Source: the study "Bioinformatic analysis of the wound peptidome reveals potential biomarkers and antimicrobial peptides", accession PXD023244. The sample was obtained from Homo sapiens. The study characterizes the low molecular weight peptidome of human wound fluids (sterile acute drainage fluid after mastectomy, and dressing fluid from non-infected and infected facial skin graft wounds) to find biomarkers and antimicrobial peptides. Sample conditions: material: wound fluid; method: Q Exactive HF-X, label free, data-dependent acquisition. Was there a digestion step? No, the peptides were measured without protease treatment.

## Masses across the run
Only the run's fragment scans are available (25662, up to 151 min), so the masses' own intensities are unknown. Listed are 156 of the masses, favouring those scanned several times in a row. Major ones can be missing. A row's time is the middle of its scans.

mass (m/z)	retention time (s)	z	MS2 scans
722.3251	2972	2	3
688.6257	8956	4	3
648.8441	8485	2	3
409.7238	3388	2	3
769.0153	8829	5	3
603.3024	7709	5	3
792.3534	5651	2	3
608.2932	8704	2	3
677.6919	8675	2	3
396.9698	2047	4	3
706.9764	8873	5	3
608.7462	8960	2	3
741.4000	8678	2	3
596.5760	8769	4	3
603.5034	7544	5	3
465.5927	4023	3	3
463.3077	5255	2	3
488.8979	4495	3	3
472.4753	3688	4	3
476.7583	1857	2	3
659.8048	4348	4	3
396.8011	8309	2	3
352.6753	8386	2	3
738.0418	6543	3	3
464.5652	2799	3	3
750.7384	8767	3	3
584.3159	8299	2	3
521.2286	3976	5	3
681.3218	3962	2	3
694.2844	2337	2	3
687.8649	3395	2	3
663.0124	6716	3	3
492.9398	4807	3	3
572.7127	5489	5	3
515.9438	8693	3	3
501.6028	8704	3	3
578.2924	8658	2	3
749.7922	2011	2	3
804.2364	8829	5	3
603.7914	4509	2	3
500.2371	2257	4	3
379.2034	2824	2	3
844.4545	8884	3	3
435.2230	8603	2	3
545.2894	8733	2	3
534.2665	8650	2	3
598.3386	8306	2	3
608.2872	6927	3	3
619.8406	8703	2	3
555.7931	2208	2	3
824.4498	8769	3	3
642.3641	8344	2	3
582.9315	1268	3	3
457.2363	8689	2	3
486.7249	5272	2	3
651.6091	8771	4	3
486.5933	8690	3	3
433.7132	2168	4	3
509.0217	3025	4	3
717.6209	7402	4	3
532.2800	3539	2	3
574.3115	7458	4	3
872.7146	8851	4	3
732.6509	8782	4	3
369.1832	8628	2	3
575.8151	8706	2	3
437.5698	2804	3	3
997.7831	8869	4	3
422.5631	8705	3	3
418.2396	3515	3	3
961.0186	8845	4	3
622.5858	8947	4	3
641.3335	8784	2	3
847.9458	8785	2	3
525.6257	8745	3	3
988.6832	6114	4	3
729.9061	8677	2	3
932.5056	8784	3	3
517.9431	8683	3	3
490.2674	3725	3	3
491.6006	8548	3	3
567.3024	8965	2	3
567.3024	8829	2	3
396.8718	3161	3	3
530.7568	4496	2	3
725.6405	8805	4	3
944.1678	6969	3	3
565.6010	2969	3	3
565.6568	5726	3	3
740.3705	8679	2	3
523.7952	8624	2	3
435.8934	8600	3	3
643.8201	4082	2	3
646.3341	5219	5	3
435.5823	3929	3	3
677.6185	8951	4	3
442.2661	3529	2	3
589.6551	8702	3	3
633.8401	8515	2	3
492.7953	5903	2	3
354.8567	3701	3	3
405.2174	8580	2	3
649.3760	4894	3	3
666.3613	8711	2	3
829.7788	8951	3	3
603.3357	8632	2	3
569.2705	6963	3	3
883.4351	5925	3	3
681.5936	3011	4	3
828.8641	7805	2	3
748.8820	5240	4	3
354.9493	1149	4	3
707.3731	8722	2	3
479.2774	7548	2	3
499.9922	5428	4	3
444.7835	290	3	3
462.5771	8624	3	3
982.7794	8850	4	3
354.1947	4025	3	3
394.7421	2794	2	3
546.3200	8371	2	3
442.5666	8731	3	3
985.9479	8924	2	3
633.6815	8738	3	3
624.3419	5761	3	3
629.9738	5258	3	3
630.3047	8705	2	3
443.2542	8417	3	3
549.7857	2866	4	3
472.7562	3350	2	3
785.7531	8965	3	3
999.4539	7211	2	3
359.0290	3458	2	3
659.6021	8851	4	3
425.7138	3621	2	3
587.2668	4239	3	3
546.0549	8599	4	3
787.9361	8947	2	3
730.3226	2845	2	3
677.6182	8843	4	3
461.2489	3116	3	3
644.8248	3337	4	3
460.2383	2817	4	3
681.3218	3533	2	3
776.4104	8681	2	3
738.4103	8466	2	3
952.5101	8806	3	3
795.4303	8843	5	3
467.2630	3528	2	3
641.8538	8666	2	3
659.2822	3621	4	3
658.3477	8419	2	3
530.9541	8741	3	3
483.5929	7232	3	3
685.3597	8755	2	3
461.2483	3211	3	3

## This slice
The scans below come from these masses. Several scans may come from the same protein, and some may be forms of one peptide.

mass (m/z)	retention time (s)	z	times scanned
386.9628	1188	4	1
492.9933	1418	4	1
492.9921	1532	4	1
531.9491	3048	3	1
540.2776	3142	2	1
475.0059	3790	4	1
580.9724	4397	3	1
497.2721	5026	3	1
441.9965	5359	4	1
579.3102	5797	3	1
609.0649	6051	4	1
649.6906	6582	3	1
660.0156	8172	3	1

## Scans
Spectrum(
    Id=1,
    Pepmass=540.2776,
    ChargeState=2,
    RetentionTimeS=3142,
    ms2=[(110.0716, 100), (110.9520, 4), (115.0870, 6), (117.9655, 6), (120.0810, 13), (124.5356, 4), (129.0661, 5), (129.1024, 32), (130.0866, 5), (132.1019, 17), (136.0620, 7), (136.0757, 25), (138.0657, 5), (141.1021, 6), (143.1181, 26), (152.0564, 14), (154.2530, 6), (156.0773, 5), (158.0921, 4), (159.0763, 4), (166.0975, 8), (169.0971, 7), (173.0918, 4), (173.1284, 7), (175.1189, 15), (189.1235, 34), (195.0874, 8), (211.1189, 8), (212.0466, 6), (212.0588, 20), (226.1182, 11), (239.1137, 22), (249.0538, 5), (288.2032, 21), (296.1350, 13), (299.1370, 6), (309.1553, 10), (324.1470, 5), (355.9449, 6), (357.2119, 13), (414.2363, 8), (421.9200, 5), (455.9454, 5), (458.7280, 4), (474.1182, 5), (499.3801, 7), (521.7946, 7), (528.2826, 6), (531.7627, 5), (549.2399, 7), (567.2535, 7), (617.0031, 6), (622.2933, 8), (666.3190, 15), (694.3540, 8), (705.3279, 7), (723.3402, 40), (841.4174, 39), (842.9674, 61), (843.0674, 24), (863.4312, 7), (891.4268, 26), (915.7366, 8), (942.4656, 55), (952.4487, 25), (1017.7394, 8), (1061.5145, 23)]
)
Fragment ions:
y(1) +L: 132.1019
y(2) +G: 189.1235
y(4) +AP: 357.2119
y(5) +G: 414.2363
b(2) +AP: 169.0971
b(3) +G: 226.1182
b(8): 666.3190
b(9) +G: 723.3402
b(11) +AP: 891.4268
b(9)-H2O: 705.3279
a(2): 141.1021
a(11): 863.4312
prec-NH3++: 531.7627
Call: APGAPGSQGAPGL (weak); APGAPGSQGPAGL (weak)
Two adjacent residues could be the other way round.

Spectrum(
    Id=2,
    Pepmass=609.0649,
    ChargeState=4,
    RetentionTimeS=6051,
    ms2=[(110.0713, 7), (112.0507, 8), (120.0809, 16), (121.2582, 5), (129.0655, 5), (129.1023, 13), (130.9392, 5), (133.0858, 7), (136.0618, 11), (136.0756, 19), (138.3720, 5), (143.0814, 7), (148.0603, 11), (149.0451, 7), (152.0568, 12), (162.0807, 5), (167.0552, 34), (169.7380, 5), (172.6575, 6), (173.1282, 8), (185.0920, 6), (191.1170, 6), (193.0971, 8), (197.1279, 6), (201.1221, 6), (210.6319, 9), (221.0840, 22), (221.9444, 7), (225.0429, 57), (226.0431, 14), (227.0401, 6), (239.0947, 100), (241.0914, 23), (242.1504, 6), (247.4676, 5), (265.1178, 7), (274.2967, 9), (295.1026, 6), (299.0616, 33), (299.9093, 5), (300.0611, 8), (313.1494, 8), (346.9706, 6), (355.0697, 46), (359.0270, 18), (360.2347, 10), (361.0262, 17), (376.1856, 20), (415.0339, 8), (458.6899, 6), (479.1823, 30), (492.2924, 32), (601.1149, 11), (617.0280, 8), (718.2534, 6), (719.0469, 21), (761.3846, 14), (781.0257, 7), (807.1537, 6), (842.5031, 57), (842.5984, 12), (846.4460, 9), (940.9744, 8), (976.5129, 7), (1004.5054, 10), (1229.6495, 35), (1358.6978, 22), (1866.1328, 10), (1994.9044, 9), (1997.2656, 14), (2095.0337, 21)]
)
Fragment ions:
y(3) +KGR: 360.2347
y(11): 1229.6495
y(12) +E: 1358.6978
y(13)++ +Y: 761.3846
y(19)++: 1004.5054
y(20) +S: 2095.0337
b(2) +AA: 143.0814
b(3) +V: 242.1504
immonium Y: 136.0756
Call: AAVPSGASTGIYEALELRDGDKGR (strong)

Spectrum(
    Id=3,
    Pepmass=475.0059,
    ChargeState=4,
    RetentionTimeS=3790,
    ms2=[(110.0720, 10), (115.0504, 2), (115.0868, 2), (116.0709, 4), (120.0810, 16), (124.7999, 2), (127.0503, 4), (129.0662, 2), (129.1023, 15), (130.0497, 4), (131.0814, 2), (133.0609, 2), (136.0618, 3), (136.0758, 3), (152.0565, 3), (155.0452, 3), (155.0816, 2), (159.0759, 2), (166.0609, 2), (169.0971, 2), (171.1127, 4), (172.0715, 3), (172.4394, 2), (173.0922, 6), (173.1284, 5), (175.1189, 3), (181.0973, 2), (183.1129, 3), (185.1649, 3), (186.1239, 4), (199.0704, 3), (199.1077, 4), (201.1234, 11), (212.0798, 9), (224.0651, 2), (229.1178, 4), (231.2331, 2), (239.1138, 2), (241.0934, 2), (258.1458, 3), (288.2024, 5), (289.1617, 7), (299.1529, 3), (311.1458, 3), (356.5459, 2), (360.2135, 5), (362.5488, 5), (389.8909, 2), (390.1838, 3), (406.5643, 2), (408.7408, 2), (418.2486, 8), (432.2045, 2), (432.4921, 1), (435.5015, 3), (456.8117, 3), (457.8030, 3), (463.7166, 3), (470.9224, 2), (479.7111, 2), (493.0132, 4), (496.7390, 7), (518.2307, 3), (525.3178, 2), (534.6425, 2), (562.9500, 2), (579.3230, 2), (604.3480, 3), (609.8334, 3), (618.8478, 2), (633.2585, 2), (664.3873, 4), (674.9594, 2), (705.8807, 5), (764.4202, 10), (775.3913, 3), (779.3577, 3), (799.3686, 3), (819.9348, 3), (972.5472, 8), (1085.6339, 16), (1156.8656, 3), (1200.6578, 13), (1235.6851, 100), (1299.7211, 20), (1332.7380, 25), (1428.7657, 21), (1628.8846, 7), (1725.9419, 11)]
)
Fragment ions:
y(1) +R: 175.1189
y(7)++: 418.2486
y(8) +H: 972.5472
y(9) +L: 1085.6339
y(9)+++: 362.5488
y(10) +D: 1200.6578
y(11) +V: 1299.7211
y(12) +E: 1428.7657
y(13)++ +V: 764.4202
y(14) +T: 1628.8846
y(15) +P: 1725.9419
b(2) +GN: 172.0715
y(12)-H2O++: 705.8807
b(2)-NH3: 155.0452
immonium H: 110.0720
immonium F: 120.0810
Call: GNPTVEVDLHTAKGRFR (very strong)

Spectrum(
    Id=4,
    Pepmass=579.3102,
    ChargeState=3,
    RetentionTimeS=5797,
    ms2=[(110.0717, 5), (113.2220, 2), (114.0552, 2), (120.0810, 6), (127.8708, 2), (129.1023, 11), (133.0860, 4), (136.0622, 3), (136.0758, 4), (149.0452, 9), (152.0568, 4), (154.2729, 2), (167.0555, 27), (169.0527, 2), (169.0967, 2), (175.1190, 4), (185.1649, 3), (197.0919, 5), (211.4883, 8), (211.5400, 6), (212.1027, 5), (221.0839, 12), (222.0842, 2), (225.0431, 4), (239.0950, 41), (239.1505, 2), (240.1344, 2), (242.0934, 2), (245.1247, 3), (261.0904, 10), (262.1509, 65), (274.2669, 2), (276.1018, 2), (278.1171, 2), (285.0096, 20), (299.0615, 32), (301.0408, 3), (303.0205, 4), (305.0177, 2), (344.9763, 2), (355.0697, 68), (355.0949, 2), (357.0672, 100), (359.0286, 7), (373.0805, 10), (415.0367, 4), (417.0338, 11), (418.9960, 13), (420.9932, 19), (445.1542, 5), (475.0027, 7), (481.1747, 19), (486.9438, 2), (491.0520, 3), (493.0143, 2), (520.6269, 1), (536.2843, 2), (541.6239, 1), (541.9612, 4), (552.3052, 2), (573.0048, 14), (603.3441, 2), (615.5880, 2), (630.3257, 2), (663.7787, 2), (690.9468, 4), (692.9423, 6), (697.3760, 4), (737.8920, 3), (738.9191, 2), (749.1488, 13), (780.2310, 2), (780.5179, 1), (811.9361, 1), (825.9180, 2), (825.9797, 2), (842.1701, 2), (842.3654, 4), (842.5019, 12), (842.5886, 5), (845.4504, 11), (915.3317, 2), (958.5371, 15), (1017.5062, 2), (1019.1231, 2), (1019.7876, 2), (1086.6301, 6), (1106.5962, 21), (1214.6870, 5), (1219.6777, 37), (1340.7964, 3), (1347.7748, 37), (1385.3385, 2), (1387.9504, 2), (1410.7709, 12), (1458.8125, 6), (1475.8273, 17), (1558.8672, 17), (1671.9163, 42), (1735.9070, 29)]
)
Fragment ions:
y(1) +R: 175.1190
y(2) +S: 262.1509
y(5) +ILD: 603.3441
y(9): 1106.5962
y(10) +I: 1219.6777
y(11) +K: 1347.7748
y(12) +Q: 1475.8273
y(13)++ +M(ox): 811.9361
y(13)+++: 541.6239
b(1) +(ac)-A: 114.0552
b(2) +M(ox): 261.0904
b(5) +QKI: 630.3257
b(12)++: 737.8920
y(2)-NH3: 245.1247
y(12)-NH3: 1458.8125
y(13)-CH4SO: 1558.8672
b(2)-CH4SO: 197.0919
b(12)-CH4SO: 1410.7709
prec: 1735.9070
immonium F: 120.0810
Call: (ac)-AM(ox)QKIFAREILDSR (very strong)

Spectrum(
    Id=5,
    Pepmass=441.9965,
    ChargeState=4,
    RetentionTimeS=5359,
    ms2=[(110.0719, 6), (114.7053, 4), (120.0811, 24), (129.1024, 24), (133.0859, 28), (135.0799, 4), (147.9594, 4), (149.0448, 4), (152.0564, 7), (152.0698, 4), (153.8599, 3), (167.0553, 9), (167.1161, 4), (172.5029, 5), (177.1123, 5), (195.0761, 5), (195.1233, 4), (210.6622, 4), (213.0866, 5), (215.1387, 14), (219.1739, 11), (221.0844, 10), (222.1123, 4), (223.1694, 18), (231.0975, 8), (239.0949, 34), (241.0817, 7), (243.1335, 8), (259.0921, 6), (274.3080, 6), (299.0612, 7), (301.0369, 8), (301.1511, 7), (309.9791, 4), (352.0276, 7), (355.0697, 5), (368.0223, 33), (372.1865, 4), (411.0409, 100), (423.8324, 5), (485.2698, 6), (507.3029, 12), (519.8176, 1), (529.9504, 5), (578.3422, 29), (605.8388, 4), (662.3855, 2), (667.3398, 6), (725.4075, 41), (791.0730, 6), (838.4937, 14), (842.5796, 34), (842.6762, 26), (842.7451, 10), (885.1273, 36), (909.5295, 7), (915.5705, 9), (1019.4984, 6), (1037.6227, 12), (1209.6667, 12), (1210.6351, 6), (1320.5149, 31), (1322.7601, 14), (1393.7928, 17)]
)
Fragment ions:
y(4): 507.3029
y(5) +A: 578.3422
y(6) +F: 725.4075
y(7) +I: 838.4937
y(8) +A: 909.5295
y(9) +K: 1037.6227
y(11) +GD: 1209.6667
y(12) +L: 1322.7601
y(13) +A: 1393.7928
b(2) +IE: 243.1335
a(2): 215.1387
int GDK: 301.1511
int GDKA: 372.1865
immonium F: 120.0811
Call: IEEALGDKAIFAGRKF (very strong)

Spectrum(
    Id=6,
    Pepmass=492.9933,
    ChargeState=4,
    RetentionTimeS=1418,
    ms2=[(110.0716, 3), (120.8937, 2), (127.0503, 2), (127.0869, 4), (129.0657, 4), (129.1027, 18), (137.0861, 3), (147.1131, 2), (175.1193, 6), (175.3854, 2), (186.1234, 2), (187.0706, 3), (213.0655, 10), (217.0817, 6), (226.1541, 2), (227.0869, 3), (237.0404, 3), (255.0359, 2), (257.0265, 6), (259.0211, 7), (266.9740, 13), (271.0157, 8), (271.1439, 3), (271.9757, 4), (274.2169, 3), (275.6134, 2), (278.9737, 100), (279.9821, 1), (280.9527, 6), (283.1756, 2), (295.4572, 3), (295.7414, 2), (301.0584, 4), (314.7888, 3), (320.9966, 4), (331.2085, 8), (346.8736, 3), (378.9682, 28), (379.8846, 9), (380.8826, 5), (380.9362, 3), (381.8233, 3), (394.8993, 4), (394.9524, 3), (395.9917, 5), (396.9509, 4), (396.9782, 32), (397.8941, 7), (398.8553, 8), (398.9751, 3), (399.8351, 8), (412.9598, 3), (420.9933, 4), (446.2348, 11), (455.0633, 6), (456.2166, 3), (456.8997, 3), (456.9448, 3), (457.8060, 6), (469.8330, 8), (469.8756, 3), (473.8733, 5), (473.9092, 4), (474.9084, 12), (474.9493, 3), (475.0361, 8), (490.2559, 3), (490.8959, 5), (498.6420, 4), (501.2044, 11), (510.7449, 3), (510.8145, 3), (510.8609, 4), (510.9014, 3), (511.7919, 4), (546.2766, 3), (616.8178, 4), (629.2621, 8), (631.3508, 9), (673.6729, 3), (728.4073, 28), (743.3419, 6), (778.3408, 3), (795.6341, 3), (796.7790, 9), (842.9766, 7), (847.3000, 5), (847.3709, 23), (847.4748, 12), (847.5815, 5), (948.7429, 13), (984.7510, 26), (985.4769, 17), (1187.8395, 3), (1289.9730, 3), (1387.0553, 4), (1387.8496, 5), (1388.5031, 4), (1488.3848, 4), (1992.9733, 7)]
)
Fragment ions:
y(1) +R: 175.1193
y(3) +GV: 331.2085
y(4) +D: 446.2348
y(6) +GK: 631.3508
y(7) +P: 728.4073
y(16)+++: 490.2559
b(5): 501.2044
b(7) +AG: 629.2621
b(10)++ +PKG: 456.2166
Call: GDRGDAGPKGADGSPGKDGVR (strong)

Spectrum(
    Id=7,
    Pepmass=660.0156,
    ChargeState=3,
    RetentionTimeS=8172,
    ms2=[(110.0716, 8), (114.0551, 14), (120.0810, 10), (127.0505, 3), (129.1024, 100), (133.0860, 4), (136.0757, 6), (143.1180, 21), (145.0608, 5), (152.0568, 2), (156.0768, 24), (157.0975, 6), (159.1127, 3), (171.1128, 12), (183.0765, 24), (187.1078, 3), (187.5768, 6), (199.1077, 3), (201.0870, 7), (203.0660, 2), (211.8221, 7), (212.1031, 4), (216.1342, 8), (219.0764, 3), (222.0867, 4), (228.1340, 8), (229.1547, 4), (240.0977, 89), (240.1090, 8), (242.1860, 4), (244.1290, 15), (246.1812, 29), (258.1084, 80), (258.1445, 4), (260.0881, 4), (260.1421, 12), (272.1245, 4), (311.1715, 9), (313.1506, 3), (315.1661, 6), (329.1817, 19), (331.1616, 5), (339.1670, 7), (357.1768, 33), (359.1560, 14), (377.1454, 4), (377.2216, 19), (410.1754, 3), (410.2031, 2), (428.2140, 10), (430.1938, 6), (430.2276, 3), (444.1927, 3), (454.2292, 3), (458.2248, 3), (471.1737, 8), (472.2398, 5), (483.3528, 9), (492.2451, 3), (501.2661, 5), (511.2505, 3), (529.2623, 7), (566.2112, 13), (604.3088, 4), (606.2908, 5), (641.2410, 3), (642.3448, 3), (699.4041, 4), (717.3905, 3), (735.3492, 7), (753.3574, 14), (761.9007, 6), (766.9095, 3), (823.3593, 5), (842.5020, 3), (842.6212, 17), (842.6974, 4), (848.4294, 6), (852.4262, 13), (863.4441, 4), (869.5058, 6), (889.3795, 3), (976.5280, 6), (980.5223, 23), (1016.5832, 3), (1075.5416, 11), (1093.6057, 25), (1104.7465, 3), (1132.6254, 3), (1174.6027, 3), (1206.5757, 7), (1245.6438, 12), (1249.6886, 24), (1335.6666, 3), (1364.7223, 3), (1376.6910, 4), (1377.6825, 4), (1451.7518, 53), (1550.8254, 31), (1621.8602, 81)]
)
Fragment ions:
y(2) +KV: 246.1812
y(3) +M: 377.2216
y(4) +D: 492.2451
y(5) +N: 606.2908
y(6) +F: 753.3574
y(7) +V: 852.4262
y(8) +K: 980.5223
y(9) +I: 1093.6057
y(11) +GV: 1249.6886
y(12) +D: 1364.7223
y(13) +S: 1451.7518
y(14) +V: 1550.8254
y(15) +A: 1621.8602
b(1) +(ac)-A: 114.0551
b(2) +S: 201.0870
b(3) +G: 258.1084
b(4) +V: 357.1768
b(5) +A: 428.2140
y(2)-NH3: 229.1547
y(6)-H2O: 735.3492
y(14)-H2O++: 766.9095
b(2)-H2O: 183.0765
b(3)-H2O: 240.0977
b(4)-H2O: 339.1670
b(5)-H2O: 410.2031
a(4): 329.1817
int SG-H2O: 127.0505
int GV-CO: 129.1024
int VA-CO: 143.1180
int SG: 145.0608
int GV: 157.0975
int VS-CO: 159.1127
int VA: 171.1128
int VS: 187.1078
int SD: 203.0660
int GVA: 228.1340
int IK: 242.1860
int SGV: 244.1290
int AVS: 258.1445
int SDG: 260.0881
int MK: 260.1421
int DGV: 272.1245
int SGVA: 315.1661
int VSDG: 359.1560
int FND: 377.1454
immonium F: 120.0810
Call: (ac)-ASGVAVSDGVIKVFNDMKV (very strong)

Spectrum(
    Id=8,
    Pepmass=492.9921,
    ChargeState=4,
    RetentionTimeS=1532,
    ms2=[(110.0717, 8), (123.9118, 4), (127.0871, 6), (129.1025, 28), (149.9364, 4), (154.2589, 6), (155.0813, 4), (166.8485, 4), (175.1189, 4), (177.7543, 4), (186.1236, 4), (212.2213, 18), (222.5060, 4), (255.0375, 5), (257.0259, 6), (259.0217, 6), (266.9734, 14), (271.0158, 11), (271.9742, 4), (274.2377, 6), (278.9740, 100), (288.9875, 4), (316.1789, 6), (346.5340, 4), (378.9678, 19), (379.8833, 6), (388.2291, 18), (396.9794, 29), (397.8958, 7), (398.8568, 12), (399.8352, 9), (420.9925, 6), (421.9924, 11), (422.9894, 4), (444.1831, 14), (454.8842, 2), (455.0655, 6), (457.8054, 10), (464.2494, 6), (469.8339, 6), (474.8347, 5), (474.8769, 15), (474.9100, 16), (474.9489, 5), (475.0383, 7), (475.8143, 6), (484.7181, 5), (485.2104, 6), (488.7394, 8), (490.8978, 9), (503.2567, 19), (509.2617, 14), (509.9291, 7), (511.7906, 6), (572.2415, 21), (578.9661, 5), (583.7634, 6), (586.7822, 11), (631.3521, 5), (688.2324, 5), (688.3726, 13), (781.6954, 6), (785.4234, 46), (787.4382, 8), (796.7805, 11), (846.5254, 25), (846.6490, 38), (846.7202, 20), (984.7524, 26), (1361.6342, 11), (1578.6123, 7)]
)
Fragment ions:
y(4): 388.2291
y(5) +D: 503.2567
y(6) +K: 631.3521
y(6)++: 316.1789
y(7) +G: 688.3726
y(8) +P: 785.4234
y(13)++: 586.7822
y(17)+++: 509.2617
b(4): 444.1831
b(6) +AG: 572.2415
b(13)-H2O++: 583.7634
prec-NH3++++: 488.7394
Call: DRGDAGPKGADGSPGKDGVRG (strong)

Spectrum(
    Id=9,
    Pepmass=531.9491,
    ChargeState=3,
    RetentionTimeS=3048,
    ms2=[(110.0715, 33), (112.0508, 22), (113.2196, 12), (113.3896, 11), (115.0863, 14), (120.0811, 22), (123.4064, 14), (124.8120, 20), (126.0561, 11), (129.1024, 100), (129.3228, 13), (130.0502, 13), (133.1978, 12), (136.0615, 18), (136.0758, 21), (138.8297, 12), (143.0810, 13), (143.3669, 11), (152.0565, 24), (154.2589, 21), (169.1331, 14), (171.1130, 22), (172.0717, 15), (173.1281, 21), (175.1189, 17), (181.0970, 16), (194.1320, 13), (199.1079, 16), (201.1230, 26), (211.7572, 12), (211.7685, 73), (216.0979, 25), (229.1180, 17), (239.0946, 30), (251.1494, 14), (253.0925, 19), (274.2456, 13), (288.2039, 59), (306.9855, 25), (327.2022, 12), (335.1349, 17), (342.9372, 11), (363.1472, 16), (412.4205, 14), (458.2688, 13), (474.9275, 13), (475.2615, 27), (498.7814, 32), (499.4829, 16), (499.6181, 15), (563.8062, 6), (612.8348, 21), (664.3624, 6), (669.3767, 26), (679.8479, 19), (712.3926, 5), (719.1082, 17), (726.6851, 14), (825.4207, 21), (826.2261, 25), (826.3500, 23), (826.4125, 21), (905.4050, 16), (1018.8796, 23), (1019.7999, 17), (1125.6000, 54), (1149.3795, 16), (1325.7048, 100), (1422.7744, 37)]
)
Against scan 3, the neutral mass is about 303.17 Da lighter. Shared peaks include scan 3's b(2) and y(1). Shifted by that mass, divided by the ion's charge: that scan's y(8) to 669.3767 (y(6) here), y(12) to 1125.6000 (y(10) here), y(13)++ to 612.8348 (y(11)++ here), y(14) to 1325.7048 (y(12) here), y(15) to 1422.7744 (y(13) here).
Fragment ions:
y(1) +R: 175.1189
y(6): 669.3767
y(9)++ +VDL: 498.7814
y(10) +E: 1125.6000
y(11)++ +V: 612.8348
y(12) +T: 1325.7048
y(13) +P: 1422.7744
y(13)+++: 474.9275
b(2) +GN: 172.0717
immonium H: 110.0715
Call: GNPTVEVDLHTAKGR (very strong)

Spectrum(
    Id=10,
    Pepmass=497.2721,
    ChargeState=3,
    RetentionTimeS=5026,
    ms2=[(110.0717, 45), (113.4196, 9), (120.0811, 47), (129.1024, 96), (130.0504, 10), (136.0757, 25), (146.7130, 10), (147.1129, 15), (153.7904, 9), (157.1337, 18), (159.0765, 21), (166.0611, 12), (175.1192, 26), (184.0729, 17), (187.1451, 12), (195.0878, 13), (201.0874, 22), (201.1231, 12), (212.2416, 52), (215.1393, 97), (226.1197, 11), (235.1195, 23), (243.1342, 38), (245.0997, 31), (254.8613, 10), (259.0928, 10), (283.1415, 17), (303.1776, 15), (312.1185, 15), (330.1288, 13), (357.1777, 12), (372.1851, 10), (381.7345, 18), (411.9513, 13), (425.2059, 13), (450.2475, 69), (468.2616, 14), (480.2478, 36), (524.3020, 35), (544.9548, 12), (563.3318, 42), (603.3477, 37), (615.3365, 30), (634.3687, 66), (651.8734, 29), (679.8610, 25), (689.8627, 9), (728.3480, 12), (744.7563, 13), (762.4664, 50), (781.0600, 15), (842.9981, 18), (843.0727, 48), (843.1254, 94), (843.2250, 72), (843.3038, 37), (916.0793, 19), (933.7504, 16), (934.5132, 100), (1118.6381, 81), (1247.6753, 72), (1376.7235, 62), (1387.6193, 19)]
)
Compared with scan 5, the neutral mass is about 275.16 Da lighter. The peaks in common include that scan's b(2). Moved by the same mass: that scan's y(5) to 303.1776 (y(3) here), y(6) to 450.2475 (y(4) here), y(7) to 563.3318 (y(5) here), y(8) to 634.3687 (y(6) here), y(9) to 762.4664 (y(7) here).
Fragment ions:
y(1) +R: 175.1192
y(3) +AG: 303.1776
y(4) +F: 450.2475
y(5) +I: 563.3318
y(6) +A: 634.3687
y(7) +K: 762.4664
y(7)++: 381.7345
y(9) +GD: 934.5132
y(10)++ +L: 524.3020
y(11) +A: 1118.6381
y(12) +E: 1247.6753
y(13) +E: 1376.7235
b(2) +IE: 243.1342
b(7): 728.3480
y(12)-H2O++: 615.3365
y(13)-H2O++: 679.8610
b(4)-H2O: 425.2059
a(2): 215.1393
int EA: 201.0874
int EE: 259.0928
int EEA-H2O: 312.1185
int EEA: 330.1288
int ALGD: 357.1777
immonium F: 120.0811
Call: IEEALGDKAIFAGR (very strong)

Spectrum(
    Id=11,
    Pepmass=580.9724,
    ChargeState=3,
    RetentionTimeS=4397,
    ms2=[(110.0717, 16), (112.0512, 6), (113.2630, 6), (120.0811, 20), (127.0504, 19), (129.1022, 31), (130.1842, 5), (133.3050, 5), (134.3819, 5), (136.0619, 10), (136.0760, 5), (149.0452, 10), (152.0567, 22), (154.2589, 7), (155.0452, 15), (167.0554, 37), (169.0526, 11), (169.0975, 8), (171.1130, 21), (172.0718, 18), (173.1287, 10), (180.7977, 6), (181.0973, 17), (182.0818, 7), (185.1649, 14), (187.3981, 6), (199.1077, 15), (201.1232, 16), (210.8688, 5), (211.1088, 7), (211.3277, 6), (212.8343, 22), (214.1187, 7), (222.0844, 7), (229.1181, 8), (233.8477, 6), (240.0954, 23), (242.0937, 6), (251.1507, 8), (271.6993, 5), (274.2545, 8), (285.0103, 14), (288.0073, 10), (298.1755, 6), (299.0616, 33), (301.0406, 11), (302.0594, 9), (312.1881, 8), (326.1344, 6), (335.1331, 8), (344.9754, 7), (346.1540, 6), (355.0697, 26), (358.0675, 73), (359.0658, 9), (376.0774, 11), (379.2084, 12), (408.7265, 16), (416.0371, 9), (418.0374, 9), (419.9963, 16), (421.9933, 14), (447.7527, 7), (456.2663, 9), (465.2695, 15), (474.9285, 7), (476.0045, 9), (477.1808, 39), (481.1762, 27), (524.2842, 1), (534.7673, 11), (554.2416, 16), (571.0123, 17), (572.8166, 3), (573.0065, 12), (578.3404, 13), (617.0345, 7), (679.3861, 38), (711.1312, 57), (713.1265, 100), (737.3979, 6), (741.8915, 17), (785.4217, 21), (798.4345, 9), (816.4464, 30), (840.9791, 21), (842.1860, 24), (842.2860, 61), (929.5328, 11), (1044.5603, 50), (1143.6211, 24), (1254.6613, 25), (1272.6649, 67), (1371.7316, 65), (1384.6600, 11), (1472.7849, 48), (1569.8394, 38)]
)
Compared with scan 9, this peptide measures about 147.07 Da heavier. Shared peaks include that scan's b(2). Shifted by that mass: scan 9's y(6) to 816.4464 (y(7) here), y(10) to 1272.6649 (y(11) here), y(12) to 1472.7849 (y(13) here), y(13) to 1569.8394 (y(14) here).
Fragment ions:
y(3) +GRF: 379.2084
y(5) +AK: 578.3404
y(6) +T: 679.3861
y(7) +H: 816.4464
y(7)++: 408.7265
y(8) +L: 929.5328
y(8)++: 465.2695
y(9) +D: 1044.5603
y(10) +V: 1143.6211
y(11) +E: 1272.6649
y(12) +V: 1371.7316
y(13) +T: 1472.7849
y(14) +P: 1569.8394
y(14)++: 785.4217
b(2) +GN: 172.0718
y(7)-H2O: 798.4345
y(8)-H2O++: 456.2663
y(11)-H2O: 1254.6613
b(2)-NH3: 155.0452
int PTV: 298.1755
immonium H: 110.0717
immonium F: 120.0811
Call: GNPTVEVDLHTAKGRF (very strong)

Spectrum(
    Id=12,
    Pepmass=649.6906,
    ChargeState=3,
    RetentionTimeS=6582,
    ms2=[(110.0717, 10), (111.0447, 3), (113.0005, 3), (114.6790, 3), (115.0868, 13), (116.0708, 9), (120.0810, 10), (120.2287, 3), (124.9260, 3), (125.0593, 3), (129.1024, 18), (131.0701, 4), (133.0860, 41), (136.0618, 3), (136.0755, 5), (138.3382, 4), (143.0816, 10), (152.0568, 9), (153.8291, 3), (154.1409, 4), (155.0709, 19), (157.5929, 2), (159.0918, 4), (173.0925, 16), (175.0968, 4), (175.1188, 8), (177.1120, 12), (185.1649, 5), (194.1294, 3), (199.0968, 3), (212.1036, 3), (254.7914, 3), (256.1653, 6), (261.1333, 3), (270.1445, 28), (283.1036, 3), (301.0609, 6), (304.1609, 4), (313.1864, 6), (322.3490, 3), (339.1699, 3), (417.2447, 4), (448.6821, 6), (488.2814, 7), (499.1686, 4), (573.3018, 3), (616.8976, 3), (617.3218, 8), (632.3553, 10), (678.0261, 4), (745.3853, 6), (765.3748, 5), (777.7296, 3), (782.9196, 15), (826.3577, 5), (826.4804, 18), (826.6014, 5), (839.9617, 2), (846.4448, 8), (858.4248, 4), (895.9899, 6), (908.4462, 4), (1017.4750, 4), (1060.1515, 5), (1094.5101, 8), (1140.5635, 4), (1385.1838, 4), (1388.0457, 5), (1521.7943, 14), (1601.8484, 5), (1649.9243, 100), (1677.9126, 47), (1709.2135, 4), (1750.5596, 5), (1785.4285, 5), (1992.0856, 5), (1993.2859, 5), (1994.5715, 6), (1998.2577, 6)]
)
Fragment ions:
y(1) +P: 116.0708
y(2) +G: 173.0925
y(3) +P: 270.1445
y(15): 1521.7943
y(17)++ +GL: 846.4448
y(18)++ +V: 895.9899
b(3) +GVV: 256.1653
b(4) +G: 313.1864
b(13)++: 632.3553
b(16)++ +FPG: 782.9196
b(17) +L: 1677.9126
a(2): 129.1024
a(17): 1649.9243
immonium F: 120.0810
Call: GVVGLPGQRGERGFPGLPGP (strong)

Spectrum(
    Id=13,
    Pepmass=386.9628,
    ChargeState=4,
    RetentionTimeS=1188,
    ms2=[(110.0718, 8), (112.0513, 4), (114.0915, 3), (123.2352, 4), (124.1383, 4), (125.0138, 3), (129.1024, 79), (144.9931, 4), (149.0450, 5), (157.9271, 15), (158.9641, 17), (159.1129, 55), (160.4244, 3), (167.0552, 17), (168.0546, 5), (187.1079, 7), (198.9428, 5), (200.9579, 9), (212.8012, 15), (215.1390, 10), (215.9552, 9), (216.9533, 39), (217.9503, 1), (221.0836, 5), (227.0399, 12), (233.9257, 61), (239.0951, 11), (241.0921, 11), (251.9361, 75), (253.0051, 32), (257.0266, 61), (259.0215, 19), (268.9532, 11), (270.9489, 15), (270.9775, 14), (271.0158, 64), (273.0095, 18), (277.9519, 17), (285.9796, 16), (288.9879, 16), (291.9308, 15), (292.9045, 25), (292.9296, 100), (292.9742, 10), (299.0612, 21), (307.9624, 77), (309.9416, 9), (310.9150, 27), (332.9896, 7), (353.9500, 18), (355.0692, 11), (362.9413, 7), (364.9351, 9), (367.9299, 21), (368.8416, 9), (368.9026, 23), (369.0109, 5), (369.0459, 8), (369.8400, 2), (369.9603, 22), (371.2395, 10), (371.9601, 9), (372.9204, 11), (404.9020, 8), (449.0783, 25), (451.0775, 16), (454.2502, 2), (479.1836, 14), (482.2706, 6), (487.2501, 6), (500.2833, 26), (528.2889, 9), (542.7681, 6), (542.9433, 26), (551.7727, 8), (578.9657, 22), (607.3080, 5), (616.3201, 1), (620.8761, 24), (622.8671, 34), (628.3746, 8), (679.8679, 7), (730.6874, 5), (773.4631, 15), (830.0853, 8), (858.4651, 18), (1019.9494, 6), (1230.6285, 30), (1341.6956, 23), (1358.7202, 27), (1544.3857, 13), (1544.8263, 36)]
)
Fragment ions:
y(2) +PV: 215.1390
y(3) +R: 371.2395
y(4) +E: 500.2833
y(5) +K: 628.3746
y(7) +TE: 858.4651
y(8)++ +D: 487.2501
y(9)++ +E: 551.7727
y(10) +K: 1230.6285
y(11) +K: 1358.7202
y(11)++: 679.8679
b(2) +SV: 187.1079
y(4)-H2O: 482.2706
y(9)-H2O++: 542.7681
y(10)-NH3++: 607.3080
y(11)-NH3: 1341.6956
a(2): 159.1129
prec: 1544.8263
Call: SVKKEDTEKERPV (very strong)

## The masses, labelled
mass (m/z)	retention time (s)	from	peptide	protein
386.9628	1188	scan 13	SVKKEDTEKERPV	TNNI1
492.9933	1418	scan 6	GDRGDAGPKGADGSPGKDGVR	COL1A1
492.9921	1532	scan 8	DRGDAGPKGADGSPGKDGVRG	COL1A1
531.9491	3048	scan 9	GNPTVEVDLHTAKGR	ENO3
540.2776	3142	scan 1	APGAPGSQGAPGL (uncertain)	COL1A1, if the peptide is right
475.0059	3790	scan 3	GNPTVEVDLHTAKGRFR	ENO3
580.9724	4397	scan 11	GNPTVEVDLHTAKGRF	ENO3
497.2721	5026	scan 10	IEEALGDKAIFAGR	ENO3
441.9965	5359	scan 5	IEEALGDKAIFAGRKF	ENO3
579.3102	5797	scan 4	(ac)-AM(ox)QKIFAREILDSR	ENO3
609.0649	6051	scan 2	AAVPSGASTGIYEALELRDGDKGR	ENO3
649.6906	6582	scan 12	GVVGLPGQRGERGFPGLPGP	COL1A1
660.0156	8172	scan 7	(ac)-ASGVAVSDGVIKVFNDMKV	CFL1

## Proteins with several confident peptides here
- Scans 2, 3, 4, 5, 9, 10 and 11: 7 peptides of Beta-enolase (ENO3, P13929). These scans cover residues 2-56 and 413-428 of its 434 residues.
- Scans 6, 8 and 12: 3 peptides of Collagen alpha-1(I) chain (COL1A1, P02452). These scans cover residues 743-764 and 959-978 of its 1464 residues. Scan 1 may belong here too.